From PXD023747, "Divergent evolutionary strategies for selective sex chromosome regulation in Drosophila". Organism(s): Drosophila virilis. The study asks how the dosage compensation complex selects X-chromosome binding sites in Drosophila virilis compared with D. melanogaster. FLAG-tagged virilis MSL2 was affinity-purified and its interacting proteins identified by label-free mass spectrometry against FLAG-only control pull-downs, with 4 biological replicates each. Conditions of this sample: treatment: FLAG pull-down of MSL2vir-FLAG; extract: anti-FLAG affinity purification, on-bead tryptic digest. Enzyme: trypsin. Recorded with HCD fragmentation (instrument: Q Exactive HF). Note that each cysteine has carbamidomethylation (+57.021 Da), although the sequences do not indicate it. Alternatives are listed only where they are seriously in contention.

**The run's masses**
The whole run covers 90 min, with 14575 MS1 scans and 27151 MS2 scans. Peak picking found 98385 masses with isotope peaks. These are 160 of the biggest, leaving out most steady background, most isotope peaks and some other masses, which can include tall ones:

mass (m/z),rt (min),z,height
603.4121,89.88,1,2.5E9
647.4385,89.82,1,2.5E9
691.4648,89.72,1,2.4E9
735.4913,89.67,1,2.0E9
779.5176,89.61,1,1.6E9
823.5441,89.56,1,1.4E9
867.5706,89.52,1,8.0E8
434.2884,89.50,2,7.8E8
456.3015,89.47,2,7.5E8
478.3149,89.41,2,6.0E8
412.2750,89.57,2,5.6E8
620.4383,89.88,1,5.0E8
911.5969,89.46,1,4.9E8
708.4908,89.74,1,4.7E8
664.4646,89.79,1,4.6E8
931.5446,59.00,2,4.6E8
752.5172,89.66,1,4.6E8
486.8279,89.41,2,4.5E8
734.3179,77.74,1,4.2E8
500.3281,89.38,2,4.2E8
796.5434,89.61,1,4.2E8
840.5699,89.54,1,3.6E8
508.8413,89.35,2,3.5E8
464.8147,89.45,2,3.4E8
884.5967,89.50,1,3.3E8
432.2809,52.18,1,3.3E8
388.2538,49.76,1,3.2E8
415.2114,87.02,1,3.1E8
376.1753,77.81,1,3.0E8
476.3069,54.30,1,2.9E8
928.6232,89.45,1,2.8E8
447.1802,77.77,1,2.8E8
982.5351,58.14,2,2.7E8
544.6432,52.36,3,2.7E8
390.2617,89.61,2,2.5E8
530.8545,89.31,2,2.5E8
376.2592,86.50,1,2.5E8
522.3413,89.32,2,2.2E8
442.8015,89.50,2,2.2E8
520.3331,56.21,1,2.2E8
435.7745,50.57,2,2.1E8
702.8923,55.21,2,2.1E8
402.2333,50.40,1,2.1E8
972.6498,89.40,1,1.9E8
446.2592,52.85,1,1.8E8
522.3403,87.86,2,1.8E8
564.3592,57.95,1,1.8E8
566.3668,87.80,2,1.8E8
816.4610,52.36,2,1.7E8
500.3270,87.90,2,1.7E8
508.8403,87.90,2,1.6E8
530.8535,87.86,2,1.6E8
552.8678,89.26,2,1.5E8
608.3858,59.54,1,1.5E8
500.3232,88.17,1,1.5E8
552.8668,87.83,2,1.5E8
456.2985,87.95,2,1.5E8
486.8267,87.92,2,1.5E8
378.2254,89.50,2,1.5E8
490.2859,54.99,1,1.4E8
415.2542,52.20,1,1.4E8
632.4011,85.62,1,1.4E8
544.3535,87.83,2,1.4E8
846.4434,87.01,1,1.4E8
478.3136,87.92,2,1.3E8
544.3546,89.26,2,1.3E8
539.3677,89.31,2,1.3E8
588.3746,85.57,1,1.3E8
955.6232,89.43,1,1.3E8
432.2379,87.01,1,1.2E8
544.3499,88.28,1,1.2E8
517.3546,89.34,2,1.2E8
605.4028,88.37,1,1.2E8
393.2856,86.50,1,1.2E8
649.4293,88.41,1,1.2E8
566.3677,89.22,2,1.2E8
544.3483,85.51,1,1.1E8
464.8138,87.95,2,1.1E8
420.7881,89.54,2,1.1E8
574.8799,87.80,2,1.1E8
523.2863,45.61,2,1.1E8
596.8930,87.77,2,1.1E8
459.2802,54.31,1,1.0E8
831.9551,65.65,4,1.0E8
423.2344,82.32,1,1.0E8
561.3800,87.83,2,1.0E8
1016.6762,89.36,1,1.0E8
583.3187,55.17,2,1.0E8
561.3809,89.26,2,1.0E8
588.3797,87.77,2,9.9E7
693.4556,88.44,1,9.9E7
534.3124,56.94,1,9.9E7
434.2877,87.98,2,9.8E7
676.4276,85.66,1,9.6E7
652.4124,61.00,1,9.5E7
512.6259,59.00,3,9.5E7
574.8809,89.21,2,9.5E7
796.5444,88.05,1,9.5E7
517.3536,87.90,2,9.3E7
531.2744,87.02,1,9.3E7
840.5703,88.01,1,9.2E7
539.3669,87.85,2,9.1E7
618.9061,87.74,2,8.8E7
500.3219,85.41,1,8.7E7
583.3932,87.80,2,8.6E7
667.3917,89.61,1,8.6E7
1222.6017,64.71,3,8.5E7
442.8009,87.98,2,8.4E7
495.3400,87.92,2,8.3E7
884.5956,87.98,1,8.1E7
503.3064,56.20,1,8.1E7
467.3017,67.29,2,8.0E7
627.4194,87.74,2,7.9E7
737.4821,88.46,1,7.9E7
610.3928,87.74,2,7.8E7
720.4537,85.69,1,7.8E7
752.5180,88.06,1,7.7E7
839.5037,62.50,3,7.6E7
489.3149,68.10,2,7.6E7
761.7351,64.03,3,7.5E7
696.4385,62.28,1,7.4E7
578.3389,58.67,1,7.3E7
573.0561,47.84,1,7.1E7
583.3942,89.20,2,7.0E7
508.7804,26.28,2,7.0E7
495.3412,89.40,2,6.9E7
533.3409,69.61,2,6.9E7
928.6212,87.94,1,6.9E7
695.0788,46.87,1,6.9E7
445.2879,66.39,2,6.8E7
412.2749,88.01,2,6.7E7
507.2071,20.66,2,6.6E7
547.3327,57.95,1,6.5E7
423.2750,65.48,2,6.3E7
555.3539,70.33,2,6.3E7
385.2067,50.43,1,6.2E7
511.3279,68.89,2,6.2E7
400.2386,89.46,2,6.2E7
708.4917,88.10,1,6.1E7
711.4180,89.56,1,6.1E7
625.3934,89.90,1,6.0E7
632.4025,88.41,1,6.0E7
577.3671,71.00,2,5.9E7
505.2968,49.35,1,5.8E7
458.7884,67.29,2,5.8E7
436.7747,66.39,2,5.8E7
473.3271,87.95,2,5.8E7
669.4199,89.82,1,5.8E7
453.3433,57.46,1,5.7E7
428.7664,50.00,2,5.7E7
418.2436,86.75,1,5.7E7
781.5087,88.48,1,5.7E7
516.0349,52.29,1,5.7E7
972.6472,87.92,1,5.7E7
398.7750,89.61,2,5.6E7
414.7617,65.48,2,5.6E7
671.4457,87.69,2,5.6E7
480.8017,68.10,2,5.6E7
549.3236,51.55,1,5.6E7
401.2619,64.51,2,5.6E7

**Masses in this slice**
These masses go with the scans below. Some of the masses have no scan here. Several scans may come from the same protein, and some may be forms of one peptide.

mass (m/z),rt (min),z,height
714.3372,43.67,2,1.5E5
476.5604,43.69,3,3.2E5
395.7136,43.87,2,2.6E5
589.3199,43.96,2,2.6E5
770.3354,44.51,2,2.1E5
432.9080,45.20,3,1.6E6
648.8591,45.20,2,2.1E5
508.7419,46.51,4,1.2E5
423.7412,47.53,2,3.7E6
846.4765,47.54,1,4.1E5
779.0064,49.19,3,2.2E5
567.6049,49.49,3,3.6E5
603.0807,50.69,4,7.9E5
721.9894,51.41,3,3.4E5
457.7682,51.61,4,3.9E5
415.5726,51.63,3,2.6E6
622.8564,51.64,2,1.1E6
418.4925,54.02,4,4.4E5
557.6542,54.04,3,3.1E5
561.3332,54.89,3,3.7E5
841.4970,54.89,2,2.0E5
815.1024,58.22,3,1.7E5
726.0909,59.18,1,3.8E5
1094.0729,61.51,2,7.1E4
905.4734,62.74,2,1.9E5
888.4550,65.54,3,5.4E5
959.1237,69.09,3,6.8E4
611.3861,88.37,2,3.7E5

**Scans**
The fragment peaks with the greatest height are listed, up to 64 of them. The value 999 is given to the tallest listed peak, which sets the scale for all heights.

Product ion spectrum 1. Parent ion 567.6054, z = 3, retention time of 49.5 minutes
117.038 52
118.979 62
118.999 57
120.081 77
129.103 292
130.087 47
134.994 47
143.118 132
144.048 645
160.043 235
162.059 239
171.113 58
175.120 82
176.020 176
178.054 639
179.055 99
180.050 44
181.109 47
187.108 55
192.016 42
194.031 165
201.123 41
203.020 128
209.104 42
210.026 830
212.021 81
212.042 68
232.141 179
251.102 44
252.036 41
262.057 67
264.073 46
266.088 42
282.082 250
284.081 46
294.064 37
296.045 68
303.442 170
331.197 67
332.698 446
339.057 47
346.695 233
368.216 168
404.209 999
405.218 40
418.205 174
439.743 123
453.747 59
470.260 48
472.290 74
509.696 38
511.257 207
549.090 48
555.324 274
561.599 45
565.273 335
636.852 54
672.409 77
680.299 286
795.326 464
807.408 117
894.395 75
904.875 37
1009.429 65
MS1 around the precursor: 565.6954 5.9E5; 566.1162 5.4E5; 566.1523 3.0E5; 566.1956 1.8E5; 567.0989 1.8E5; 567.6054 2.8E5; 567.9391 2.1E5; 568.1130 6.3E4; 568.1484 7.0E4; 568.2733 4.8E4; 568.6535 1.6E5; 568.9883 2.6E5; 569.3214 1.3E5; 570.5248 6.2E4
Peak identities:
404.209 → b7^2
795.326 → y7
565.273 → y5
680.299 → y6
555.324 → b5
346.695 → b6^2
511.257 → b9^2
232.141 → y2
418.205 → y4
143.118 → a2
807.408 → b7
175.120 → y1
120.081 → imm(F)
894.395 → y8
1009.429 → y9
453.747 → b8^2
171.113 → b2
561.599 → parent-H2O^3
Peptide candidates:
1. GLRVEHDVDDFGEGR | 99%

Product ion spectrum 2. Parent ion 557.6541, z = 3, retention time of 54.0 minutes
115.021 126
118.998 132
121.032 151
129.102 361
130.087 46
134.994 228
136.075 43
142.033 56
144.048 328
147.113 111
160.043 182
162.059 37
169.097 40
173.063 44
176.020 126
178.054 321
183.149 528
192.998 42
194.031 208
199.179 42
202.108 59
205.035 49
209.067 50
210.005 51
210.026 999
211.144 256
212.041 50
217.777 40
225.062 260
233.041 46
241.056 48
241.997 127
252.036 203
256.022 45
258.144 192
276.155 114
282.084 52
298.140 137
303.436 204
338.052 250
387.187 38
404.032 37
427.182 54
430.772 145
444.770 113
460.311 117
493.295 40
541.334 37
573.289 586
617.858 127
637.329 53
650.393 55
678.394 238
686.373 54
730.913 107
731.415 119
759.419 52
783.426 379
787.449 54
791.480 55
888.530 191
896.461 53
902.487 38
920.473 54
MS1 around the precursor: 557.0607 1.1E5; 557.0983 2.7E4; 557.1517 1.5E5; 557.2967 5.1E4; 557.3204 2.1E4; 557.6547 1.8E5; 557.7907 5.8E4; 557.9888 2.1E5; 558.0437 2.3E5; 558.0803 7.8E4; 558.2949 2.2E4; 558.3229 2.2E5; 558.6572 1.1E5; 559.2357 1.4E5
Peak identities:
573.289 → y5
183.149 → a2
783.426 → y7
129.102 → y1-H2O
211.144 → b2
258.144 → y2-H2O
888.530 → b8
298.140 → int PAE
731.415 → y13^2 13C
276.155 → y2
444.770 → b8^2
147.113 → y1
730.913 → y13^2
686.373 → y6
787.449 → y14^2
427.182 → int PAEE
130.087 → y1-NH3
493.295 → b9^2
387.187 → y3-H2O
Peptide candidates:
1. PLAKDLLHPLPAEEK | 99%

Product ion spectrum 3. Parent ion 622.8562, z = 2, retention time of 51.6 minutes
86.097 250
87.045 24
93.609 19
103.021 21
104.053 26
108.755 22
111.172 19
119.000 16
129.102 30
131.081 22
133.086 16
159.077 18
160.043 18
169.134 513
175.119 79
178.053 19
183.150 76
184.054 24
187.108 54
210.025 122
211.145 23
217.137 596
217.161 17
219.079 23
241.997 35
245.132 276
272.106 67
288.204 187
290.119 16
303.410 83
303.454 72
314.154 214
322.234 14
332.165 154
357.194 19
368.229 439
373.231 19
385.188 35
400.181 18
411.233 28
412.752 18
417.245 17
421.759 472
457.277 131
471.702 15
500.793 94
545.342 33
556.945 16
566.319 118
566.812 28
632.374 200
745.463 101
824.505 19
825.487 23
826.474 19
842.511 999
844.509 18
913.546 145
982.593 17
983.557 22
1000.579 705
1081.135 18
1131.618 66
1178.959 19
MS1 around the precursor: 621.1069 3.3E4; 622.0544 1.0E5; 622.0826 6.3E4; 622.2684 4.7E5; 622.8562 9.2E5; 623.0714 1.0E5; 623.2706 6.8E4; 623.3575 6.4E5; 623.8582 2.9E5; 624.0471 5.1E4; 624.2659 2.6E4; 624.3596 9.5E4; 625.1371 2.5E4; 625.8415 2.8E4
Peak identities:
842.511 → y7
1000.579 → y9
217.137 → a2
421.759 → y7^2
245.132 → b2
86.097 → imm(L/I)
314.154 → b3-H2O
632.374 → y5
288.204 → y2
332.165 → b3
913.546 → y8
457.277 → y8^2
566.319 → y10^2
745.463 → y6
500.793 → y9^2
175.119 → y1
183.150 → int PL-CO
272.106 → int MSA-H2O
1131.618 → y10
385.188 → b4-H2O
545.342 → y4
104.053 → imm(M)
219.079 → int MS
825.487 → y7-NH3
211.145 → int PL
983.557 → y9-NH3
131.081 → int SA-CO
373.231 → y6^2
824.505 → y7-H2O
159.077 → int SA
412.752 → y7-H2O^2
417.245 → y3
290.119 → int MSA
Peptide candidates:
1. LMSAPLSKELR | 99%

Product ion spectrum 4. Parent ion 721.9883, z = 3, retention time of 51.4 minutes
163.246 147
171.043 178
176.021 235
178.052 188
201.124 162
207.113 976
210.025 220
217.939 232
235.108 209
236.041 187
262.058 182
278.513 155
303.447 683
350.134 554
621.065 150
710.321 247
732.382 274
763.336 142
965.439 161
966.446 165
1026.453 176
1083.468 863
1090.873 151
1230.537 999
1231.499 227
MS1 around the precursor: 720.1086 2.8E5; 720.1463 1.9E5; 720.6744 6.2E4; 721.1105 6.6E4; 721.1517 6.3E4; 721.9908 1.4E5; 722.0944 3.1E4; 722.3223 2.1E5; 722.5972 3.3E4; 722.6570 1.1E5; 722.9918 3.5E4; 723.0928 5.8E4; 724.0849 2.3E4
Peak identities:
1230.537 → y11
207.113 → a2
1083.468 → y10
350.134 → b3
710.321 → y6
235.108 → b2
1026.453 → y9
965.439 → y17^2
Peptide candidates:
1. YADIDNNKFGGMQSNNYGR | 90%

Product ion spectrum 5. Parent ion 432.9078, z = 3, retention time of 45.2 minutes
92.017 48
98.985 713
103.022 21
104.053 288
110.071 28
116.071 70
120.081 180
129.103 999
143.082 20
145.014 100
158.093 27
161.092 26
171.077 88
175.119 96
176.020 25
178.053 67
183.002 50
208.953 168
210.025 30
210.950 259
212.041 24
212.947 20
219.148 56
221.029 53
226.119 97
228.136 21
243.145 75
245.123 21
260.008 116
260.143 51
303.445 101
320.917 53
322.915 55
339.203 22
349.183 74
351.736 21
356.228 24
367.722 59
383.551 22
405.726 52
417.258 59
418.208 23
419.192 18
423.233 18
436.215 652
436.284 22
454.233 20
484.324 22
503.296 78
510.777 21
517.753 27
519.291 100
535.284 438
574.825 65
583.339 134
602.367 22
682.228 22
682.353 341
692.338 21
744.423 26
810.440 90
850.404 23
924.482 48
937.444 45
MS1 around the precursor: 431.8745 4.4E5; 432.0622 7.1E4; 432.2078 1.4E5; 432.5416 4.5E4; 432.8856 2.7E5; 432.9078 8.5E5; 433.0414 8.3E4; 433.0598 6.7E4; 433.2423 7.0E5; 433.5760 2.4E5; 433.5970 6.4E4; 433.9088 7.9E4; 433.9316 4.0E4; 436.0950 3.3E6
Peak identities:
436.215 → y4
535.284 → y5
682.353 → y6
104.053 → imm(M)
120.081 → imm(F)
583.339 → y10^2
519.291 → y9^2
175.119 → y1
810.440 → y7
503.296 → int LNKF
243.145 → int NK
349.183 → y3
574.825 → y10-NH3^2
405.726 → y7^2
260.143 → b2
924.482 → y8
158.093 → y1-NH3
744.423 → b6-H2O
356.228 → int KLN
418.208 → y4-H2O
484.324 → int KLNK
510.777 → y9-NH3^2
228.136 → int LN
245.123 → y2-NH3
454.233 → y8-NH3^2
419.192 → y4-NH3
Peptide candidates:
1. MKLNKFVSSSR | 99%

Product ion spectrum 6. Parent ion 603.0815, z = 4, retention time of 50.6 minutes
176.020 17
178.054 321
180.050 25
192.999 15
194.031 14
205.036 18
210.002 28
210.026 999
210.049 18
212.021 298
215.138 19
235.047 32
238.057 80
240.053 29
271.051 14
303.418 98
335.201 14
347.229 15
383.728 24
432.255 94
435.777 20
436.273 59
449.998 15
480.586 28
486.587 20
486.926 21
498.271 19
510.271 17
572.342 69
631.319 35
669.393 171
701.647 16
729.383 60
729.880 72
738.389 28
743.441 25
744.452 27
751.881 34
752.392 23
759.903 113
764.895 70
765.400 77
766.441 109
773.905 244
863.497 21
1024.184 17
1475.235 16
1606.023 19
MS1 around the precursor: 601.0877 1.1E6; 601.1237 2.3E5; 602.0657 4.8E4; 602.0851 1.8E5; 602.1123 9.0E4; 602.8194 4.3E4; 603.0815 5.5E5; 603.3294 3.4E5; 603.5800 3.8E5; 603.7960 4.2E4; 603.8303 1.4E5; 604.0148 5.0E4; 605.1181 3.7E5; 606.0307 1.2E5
Peak identities:
773.905 → b13^2
669.393 → y6
766.441 → y7
432.255 → y8^2
765.400 → y14^2
729.880 → b12-NH3^2
764.895 → b13-H2O^2
572.342 → y5
729.383 → b12-H2O^2
631.319 → b10^2
738.389 → b12^2
383.728 → y7^2
863.497 → y8
498.271 → b8^2
215.138 → a2
347.229 → y3
335.201 → y6^2
Peptide candidates:
1. ELPVRERDHEITAPPPPQISK | 90%

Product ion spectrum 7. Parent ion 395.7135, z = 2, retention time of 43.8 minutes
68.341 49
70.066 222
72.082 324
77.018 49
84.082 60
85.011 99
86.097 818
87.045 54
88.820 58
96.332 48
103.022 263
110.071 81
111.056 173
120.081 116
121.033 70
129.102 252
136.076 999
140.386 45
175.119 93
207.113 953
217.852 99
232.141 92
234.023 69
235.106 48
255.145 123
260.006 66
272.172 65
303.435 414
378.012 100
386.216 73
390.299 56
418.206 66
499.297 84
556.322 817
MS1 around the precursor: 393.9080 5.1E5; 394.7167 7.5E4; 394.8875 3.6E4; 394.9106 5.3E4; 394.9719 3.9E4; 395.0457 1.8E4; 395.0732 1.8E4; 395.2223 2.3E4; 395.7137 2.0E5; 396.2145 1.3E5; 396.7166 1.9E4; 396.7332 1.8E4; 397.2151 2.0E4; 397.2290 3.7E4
Peak identities:
136.076 → imm(Y)
207.113 → a2
86.097 → imm(L/I)
556.322 → y5
70.066 → imm(P)
255.145 → y2-NH3
175.119 → y1
499.297 → y4
386.216 → y3
272.172 → y2
235.106 → b2
Peptide candidates:
1. AYGINPR | 99%

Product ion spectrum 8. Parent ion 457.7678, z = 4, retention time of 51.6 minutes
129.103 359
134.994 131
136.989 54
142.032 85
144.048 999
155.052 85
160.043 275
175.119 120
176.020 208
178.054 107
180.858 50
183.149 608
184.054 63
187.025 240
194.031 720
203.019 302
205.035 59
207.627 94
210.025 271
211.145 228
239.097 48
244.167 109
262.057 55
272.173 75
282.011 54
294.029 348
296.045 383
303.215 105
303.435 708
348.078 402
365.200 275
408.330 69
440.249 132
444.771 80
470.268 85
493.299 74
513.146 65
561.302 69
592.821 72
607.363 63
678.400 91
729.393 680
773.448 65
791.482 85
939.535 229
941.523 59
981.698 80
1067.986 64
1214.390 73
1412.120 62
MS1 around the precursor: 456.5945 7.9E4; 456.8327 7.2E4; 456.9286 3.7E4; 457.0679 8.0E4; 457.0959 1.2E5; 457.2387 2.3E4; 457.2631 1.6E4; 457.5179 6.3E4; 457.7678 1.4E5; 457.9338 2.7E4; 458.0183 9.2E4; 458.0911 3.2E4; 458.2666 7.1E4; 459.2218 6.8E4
Peak identities:
729.393 → y6
183.149 → a2
365.200 → y6^2
939.535 → y8
211.145 → b2
175.119 → y1
303.215 → y2
207.627 → y3-H2O^2
470.268 → y8^2
444.771 → b8^2
493.299 → b9^2
561.302 → y4
773.448 → y13^2
Peptide candidates:
1. PLAKDLLHPLPAEEKR at M+1 | 99%

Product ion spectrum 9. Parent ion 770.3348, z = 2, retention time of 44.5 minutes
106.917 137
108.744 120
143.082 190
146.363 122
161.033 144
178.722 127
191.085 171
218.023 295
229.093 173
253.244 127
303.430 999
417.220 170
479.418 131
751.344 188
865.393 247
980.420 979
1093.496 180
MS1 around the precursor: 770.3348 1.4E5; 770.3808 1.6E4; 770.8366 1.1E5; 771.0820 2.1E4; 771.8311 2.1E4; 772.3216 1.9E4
Peak identities:
980.420 → y8
865.393 → y7
751.344 → y6
1093.496 → y9
229.093 → int NN
191.085 → a2
417.220 → y3
Peptide candidates:
1. SMNNIDNGYNNQR | 90%

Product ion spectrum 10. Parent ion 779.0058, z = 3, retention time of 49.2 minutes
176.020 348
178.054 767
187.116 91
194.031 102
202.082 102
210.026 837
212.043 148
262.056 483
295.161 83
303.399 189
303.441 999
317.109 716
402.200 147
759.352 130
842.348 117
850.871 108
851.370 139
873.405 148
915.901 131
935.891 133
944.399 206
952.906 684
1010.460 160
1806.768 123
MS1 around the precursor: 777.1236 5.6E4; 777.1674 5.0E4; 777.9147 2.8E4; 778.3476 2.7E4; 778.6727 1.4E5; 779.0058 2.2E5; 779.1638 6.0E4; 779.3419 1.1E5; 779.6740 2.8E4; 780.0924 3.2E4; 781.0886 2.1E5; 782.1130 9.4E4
Peak identities:
317.109 → b4
952.906 → y16^2
944.399 → y16-NH3^2
1010.460 → y8
873.405 → y7
851.370 → y14^2 13C
915.901 → y15-NH3^2
759.352 → y6
842.348 → y14-NH3^2
850.871 → y14^2
202.082 → b3
Peptide candidates:
1. SGGDIGFSNFNNNHNNNNNQR at M+1 | 90%

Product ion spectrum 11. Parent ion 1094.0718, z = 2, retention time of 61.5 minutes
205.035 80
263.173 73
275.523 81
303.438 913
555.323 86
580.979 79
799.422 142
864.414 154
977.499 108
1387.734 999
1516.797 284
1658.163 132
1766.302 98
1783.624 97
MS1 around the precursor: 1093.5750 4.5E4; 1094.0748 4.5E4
Peak identities:
1387.734 → y14
864.414 → y9
799.422 → b7
977.499 → y10
Peptide candidates:
1. LKAEDLEPIAELSGSSNLGSR at M+1 | 60%

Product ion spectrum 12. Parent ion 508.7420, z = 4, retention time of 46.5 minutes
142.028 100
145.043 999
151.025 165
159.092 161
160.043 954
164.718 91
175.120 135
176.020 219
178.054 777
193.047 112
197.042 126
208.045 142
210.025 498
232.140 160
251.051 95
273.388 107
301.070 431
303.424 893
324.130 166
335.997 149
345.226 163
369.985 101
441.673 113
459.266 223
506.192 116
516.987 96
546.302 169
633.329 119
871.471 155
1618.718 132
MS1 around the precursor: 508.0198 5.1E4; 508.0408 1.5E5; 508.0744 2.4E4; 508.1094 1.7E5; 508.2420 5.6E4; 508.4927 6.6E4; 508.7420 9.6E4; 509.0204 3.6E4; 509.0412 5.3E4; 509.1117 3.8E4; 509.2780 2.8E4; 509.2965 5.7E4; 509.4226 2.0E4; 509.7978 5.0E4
Peak identities:
459.266 → y4
546.302 → y5
324.130 → b3
345.226 → y3
232.140 → y2
175.120 → y1
633.329 → y6
Peptide candidates:
1. ADHFNDNLRGQESSNLGR at M+2 | 80%

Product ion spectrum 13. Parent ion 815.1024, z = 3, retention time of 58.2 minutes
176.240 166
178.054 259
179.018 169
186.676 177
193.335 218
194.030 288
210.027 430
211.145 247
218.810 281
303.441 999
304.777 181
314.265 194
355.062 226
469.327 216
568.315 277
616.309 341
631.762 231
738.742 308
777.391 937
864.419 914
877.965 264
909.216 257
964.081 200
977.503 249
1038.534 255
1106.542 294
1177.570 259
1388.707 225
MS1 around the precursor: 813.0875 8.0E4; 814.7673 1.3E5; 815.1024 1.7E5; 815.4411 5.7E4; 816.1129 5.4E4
Peak identities:
777.391 → y8
864.419 → y9
616.309 → y6-NH3
1106.542 → y11
1177.570 → y12
1038.534 → b9-NH3
977.503 → y10
Peptide candidates:
1. QKLKAEDLEPIAELSGSSNLGSR at M+1 | 60%

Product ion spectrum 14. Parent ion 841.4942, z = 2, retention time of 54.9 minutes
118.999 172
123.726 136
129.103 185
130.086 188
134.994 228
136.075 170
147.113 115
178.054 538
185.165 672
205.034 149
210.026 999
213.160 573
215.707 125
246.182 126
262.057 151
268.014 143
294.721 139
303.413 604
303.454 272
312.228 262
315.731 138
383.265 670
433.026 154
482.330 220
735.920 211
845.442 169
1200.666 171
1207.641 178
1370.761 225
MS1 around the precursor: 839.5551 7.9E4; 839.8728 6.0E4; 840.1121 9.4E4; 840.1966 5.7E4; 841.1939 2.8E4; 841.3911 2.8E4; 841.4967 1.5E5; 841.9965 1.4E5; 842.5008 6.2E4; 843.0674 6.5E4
Peak identities:
185.165 → a2
383.265 → b4
213.160 → b2
312.228 → b3
1370.761 → y12
482.330 → b5
130.086 → y1-NH3
129.103 → y1-H2O
1200.666 → y10
845.442 → y7
246.182 → y2
147.113 → y1
Peptide candidates:
1. VIVAVLNKENENIVK | 99%

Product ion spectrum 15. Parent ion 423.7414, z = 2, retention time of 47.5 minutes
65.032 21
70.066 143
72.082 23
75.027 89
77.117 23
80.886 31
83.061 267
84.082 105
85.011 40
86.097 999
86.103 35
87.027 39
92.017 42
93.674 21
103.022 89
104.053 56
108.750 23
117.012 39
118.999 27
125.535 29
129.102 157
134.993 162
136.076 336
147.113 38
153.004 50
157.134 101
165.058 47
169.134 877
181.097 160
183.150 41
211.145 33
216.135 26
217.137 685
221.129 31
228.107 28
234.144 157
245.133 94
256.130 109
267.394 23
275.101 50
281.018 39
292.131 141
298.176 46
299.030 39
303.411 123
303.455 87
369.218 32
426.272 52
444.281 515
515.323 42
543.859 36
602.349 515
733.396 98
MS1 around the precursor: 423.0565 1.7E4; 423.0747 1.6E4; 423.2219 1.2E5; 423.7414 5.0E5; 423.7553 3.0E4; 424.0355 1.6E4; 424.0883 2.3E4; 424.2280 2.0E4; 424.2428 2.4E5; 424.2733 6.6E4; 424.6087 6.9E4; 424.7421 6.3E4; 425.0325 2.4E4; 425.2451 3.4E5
Against scan 3, the neutral mass is about 398.23 Da lighter. Recurring here: scan 3's b2. Moved by the same mass: that scan's y4 to 147.113 (y1 here), y5 to 234.144 (y2 here), y7 to 444.281 (y4 here), y8 to 515.323 (y5 here), y9 to 602.349 (y6 here).
Peak identities:
86.097 → imm(L/I)
217.137 → a2
444.281 → y4
602.349 → y6
129.102 → y1-H2O
234.144 → y2
70.066 → imm(P)
256.130 → int SAP
84.082 → imm(K-NH3)
733.396 → y7
245.133 → b2
104.053 → imm(M)
426.272 → y4-H2O
298.176 → int PLS
515.323 → y5
183.150 → int PL-CO
147.113 → y1
211.145 → int PL
216.135 → y2-H2O
Peptide candidates:
1. LMSAPLSK | 99%

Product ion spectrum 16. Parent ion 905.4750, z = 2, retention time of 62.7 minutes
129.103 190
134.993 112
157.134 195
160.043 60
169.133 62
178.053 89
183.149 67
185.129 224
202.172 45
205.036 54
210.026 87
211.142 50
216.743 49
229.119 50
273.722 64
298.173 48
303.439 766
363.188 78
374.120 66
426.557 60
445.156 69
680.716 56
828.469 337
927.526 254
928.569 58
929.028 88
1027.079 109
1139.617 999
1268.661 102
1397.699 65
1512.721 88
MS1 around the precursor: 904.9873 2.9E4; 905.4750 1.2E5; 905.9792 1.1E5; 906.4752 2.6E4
Peak identities:
1139.617 → y12
828.469 → y9
185.129 → b2
157.134 → a2
1268.661 → y13
1512.721 → y15
374.120 → int DEE
1397.699 → y14
229.119 → int LD
Peptide candidates:
1. AILDEEPDVGAGVANALR | 90%

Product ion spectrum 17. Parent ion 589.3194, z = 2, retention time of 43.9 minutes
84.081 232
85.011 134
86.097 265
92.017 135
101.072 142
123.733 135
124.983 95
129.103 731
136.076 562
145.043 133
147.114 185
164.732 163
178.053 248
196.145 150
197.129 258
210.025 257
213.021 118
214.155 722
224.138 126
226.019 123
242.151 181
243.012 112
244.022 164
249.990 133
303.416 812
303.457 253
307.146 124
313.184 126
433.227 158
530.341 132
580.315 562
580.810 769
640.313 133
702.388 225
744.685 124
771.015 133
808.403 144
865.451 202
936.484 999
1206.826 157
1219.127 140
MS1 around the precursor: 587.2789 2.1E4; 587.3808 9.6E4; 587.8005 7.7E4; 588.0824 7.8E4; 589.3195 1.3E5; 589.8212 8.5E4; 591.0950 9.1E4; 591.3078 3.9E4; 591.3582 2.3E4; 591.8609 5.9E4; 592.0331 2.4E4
Peak identities:
936.484 → y8
580.810 → parent-NH3^2
129.103 → y1-H2O
214.155 → a2
580.315 → parent-H2O^2
136.076 → imm(Y)
86.097 → imm(L/I)
84.081 → imm(K-NH3)
702.388 → y6
865.451 → y7
147.114 → y1
242.151 → b2
433.227 → y7^2
101.072 → a1
530.341 → y4
313.184 → b3
224.138 → b2-H2O
Peptide candidates:
1. QLAYGDRNLK | 98%

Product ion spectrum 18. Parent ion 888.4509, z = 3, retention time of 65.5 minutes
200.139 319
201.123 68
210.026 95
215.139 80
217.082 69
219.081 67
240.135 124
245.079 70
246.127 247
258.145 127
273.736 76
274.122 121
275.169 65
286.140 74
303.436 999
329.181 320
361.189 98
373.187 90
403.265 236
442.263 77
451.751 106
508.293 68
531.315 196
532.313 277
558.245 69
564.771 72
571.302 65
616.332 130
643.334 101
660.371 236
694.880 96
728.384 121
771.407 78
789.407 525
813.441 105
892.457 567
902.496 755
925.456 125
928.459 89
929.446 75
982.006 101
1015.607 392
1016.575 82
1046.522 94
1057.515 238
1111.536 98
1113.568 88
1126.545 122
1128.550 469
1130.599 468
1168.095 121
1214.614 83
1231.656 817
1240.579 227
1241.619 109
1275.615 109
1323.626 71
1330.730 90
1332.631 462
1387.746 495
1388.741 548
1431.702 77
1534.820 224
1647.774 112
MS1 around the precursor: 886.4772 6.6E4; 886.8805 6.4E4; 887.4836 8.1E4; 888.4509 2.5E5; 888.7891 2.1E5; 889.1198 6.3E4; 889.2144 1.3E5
Peak identities:
1231.656 → y10
902.496 → y7
1388.741 → y12 13C
789.407 → y6
1387.746 → y12
1128.550 → b10
1130.599 → y9
1332.631 → b12
329.181 → b3
200.139 → b2
532.313 → y4
1057.515 → b9
403.265 → y3
660.371 → y5
1534.820 → y13
616.332 → y10^2
258.145 → y2-NH3
925.456 → y16^2
1647.774 → b15
1275.615 → b11
451.751 → y7^2
813.441 → b7
982.006 → y17^2
643.334 → y5-NH3
1111.536 → b10-NH3
1046.522 → y18^2
1330.730 → y11
928.459 → b8
1113.568 → y9-NH3
1214.614 → y10-NH3
771.407 → y6-H2O
1431.702 → b13
442.263 → b4
564.771 → b10^2
245.079 → int DE
217.082 → int TD
201.123 → int VT
508.293 → y8^2
275.169 → y2
571.302 → b5
Peptide candidates:
1. AKELEELDEAFGVTDIIEQEKQK at M+1 | 99%

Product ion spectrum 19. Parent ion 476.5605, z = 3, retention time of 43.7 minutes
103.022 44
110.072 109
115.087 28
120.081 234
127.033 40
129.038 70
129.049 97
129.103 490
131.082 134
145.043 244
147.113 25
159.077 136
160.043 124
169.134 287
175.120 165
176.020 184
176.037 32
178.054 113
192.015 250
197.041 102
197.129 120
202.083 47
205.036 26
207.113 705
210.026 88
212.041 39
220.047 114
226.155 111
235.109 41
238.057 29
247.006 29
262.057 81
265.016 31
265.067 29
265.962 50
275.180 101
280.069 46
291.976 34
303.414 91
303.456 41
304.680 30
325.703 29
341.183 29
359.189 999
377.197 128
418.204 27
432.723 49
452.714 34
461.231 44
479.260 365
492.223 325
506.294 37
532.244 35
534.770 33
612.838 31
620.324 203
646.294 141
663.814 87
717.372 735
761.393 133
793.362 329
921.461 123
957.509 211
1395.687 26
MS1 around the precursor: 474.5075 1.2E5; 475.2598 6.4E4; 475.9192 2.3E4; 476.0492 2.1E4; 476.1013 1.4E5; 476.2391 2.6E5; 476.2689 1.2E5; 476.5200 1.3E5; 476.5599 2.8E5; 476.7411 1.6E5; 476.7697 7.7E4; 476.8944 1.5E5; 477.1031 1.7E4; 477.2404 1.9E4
Peak identities:
793.362 → y6
120.081 → imm(F)
175.120 → y1
646.294 → y5
159.077 → b2
131.082 → a2
921.461 → y7
663.814 → y11^2
461.231 → y7^2
532.244 → y4
452.714 → y7-NH3^2
534.770 → y8^2
418.204 → y3
Peptide candidates:
1. TGSNFKFNNNER | 99%

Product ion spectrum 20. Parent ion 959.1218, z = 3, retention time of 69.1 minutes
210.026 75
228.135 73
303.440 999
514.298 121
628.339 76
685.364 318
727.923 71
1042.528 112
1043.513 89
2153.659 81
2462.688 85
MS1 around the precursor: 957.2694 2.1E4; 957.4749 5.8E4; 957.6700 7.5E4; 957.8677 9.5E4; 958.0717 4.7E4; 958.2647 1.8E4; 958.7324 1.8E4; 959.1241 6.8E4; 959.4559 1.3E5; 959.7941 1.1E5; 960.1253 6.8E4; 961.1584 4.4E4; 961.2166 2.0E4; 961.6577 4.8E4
Peak identities:
685.364 → y6
514.298 → y4
1042.528 → y9
628.339 → y5
228.135 → b2
Peptide candidates:
1. LNPLSYGYNVYEEQYDELGNPIER | 60%

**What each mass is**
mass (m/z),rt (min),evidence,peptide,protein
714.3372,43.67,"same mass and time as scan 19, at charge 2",TGSNFKFNNNER,Uncharacterized protein (A0A0Q9WLR2)
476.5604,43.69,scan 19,TGSNFKFNNNER,Uncharacterized protein (A0A0Q9WLR2)
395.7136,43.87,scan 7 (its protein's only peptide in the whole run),AYGINPR,Protein KRI1 homolog (B4LEJ4) (rests on one peptide)
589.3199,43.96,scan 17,QLAYGDRNLK,U4/U6.U5 tri-snRNP-associated protein 1 (B4LQI3)
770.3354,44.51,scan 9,SMNNIDNGYNNQR,Uncharacterized protein (A0A0Q9WLR2)
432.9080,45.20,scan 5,MKLNKFVSSSR,KOW domain-containing protein (B4LD51)
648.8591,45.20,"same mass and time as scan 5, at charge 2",MKLNKFVSSSR,KOW domain-containing protein (B4LD51)
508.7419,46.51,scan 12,ADHFNDNLRGQESSNLGR at M+2 (uncertain),"Uncharacterized protein (A0A0Q9WLR2), if the peptide is right"
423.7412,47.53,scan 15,LMSAPLSK,KOW domain-containing protein (B4LD51)
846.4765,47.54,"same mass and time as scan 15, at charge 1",LMSAPLSK,KOW domain-containing protein (B4LD51)
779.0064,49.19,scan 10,SGGDIGFSNFNNNHNNNNNQR at M+1,Uncharacterized protein (A0A0Q9WLR2)
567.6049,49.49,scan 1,GLRVEHDVDDFGEGR,U4/U6.U5 tri-snRNP-associated protein 1 (B4LQI3)
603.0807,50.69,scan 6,ELPVRERDHEITAPPPPQISK,U4/U6.U5 tri-snRNP-associated protein 1 (B4LQI3)
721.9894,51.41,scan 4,YADIDNNKFGGMQSNNYGR,Uncharacterized protein (A0A0Q9WLR2)
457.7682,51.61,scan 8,PLAKDLLHPLPAEEKR at M+1,40S ribosomal protein S27 (B4M0L3)
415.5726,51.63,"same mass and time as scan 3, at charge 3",LMSAPLSKELR,KOW domain-containing protein (B4LD51)
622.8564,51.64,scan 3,LMSAPLSKELR,KOW domain-containing protein (B4LD51)
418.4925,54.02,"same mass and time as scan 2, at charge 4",PLAKDLLHPLPAEEK,40S ribosomal protein S27 (B4M0L3)
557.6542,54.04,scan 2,PLAKDLLHPLPAEEK,40S ribosomal protein S27 (B4M0L3)
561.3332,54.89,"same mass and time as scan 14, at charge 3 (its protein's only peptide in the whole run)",VIVAVLNKENENIVK,Nucleoplasmin-like domain-containing protein (B4M2Z2) (rests on one peptide)
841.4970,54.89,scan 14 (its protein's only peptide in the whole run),VIVAVLNKENENIVK,Nucleoplasmin-like domain-containing protein (B4M2Z2) (rests on one peptide)
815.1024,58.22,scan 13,QKLKAEDLEPIAELSGSSNLGSR at M+1 (uncertain),"U4/U6.U5 tri-snRNP-associated protein 1 (B4LQI3), if the peptide is right"
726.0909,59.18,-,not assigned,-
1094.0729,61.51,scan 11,LKAEDLEPIAELSGSSNLGSR at M+1 (uncertain),"U4/U6.U5 tri-snRNP-associated protein 1 (B4LQI3), if the peptide is right"
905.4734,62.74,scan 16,AILDEEPDVGAGVANALR,U4/U6.U5 tri-snRNP-associated protein 1 (B4LQI3)
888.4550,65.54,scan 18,AKELEELDEAFGVTDIIEQEKQK at M+1,U4/U6.U5 tri-snRNP-associated protein 1 (B4LQI3)
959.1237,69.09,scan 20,LNPLSYGYNVYEEQYDELGNPIER (uncertain),"U4/U6.U5 tri-snRNP-associated protein 1 (B4LQI3), if the peptide is right"
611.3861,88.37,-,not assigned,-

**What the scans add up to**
- Scans 1, 6, 16, 17 and 18: 5 peptides of U4/U6.U5 tri-snRNP-associated protein 1 (Dvir\GJ17470, B4LQI3). These scans cover residues 150-170, 395-417, 420-444 and 781-798 of its 961 residues. Scans 11, 13 and 20 may belong here too.
- Scans 2 and 8: 2 peptides of 40S ribosomal protein S27 (Dvir\GJ24684, B4M0L3). These scans cover residues 2-17 of its 84 residues.
- Scans 3, 5 and 15: 3 peptides of KOW domain-containing protein (Dvir\GJ11849, B4LD51). These scans cover residues 1-11 and 29-39 of its 149 residues.
- Scans 4, 9, 10 and 19: 4 peptides of Uncharacterized protein (Dvir\GJ16145, A0A0Q9WLR2). These scans cover residues 64-116 and 264-275 of its 838 residues. Scan 12 may belong here too.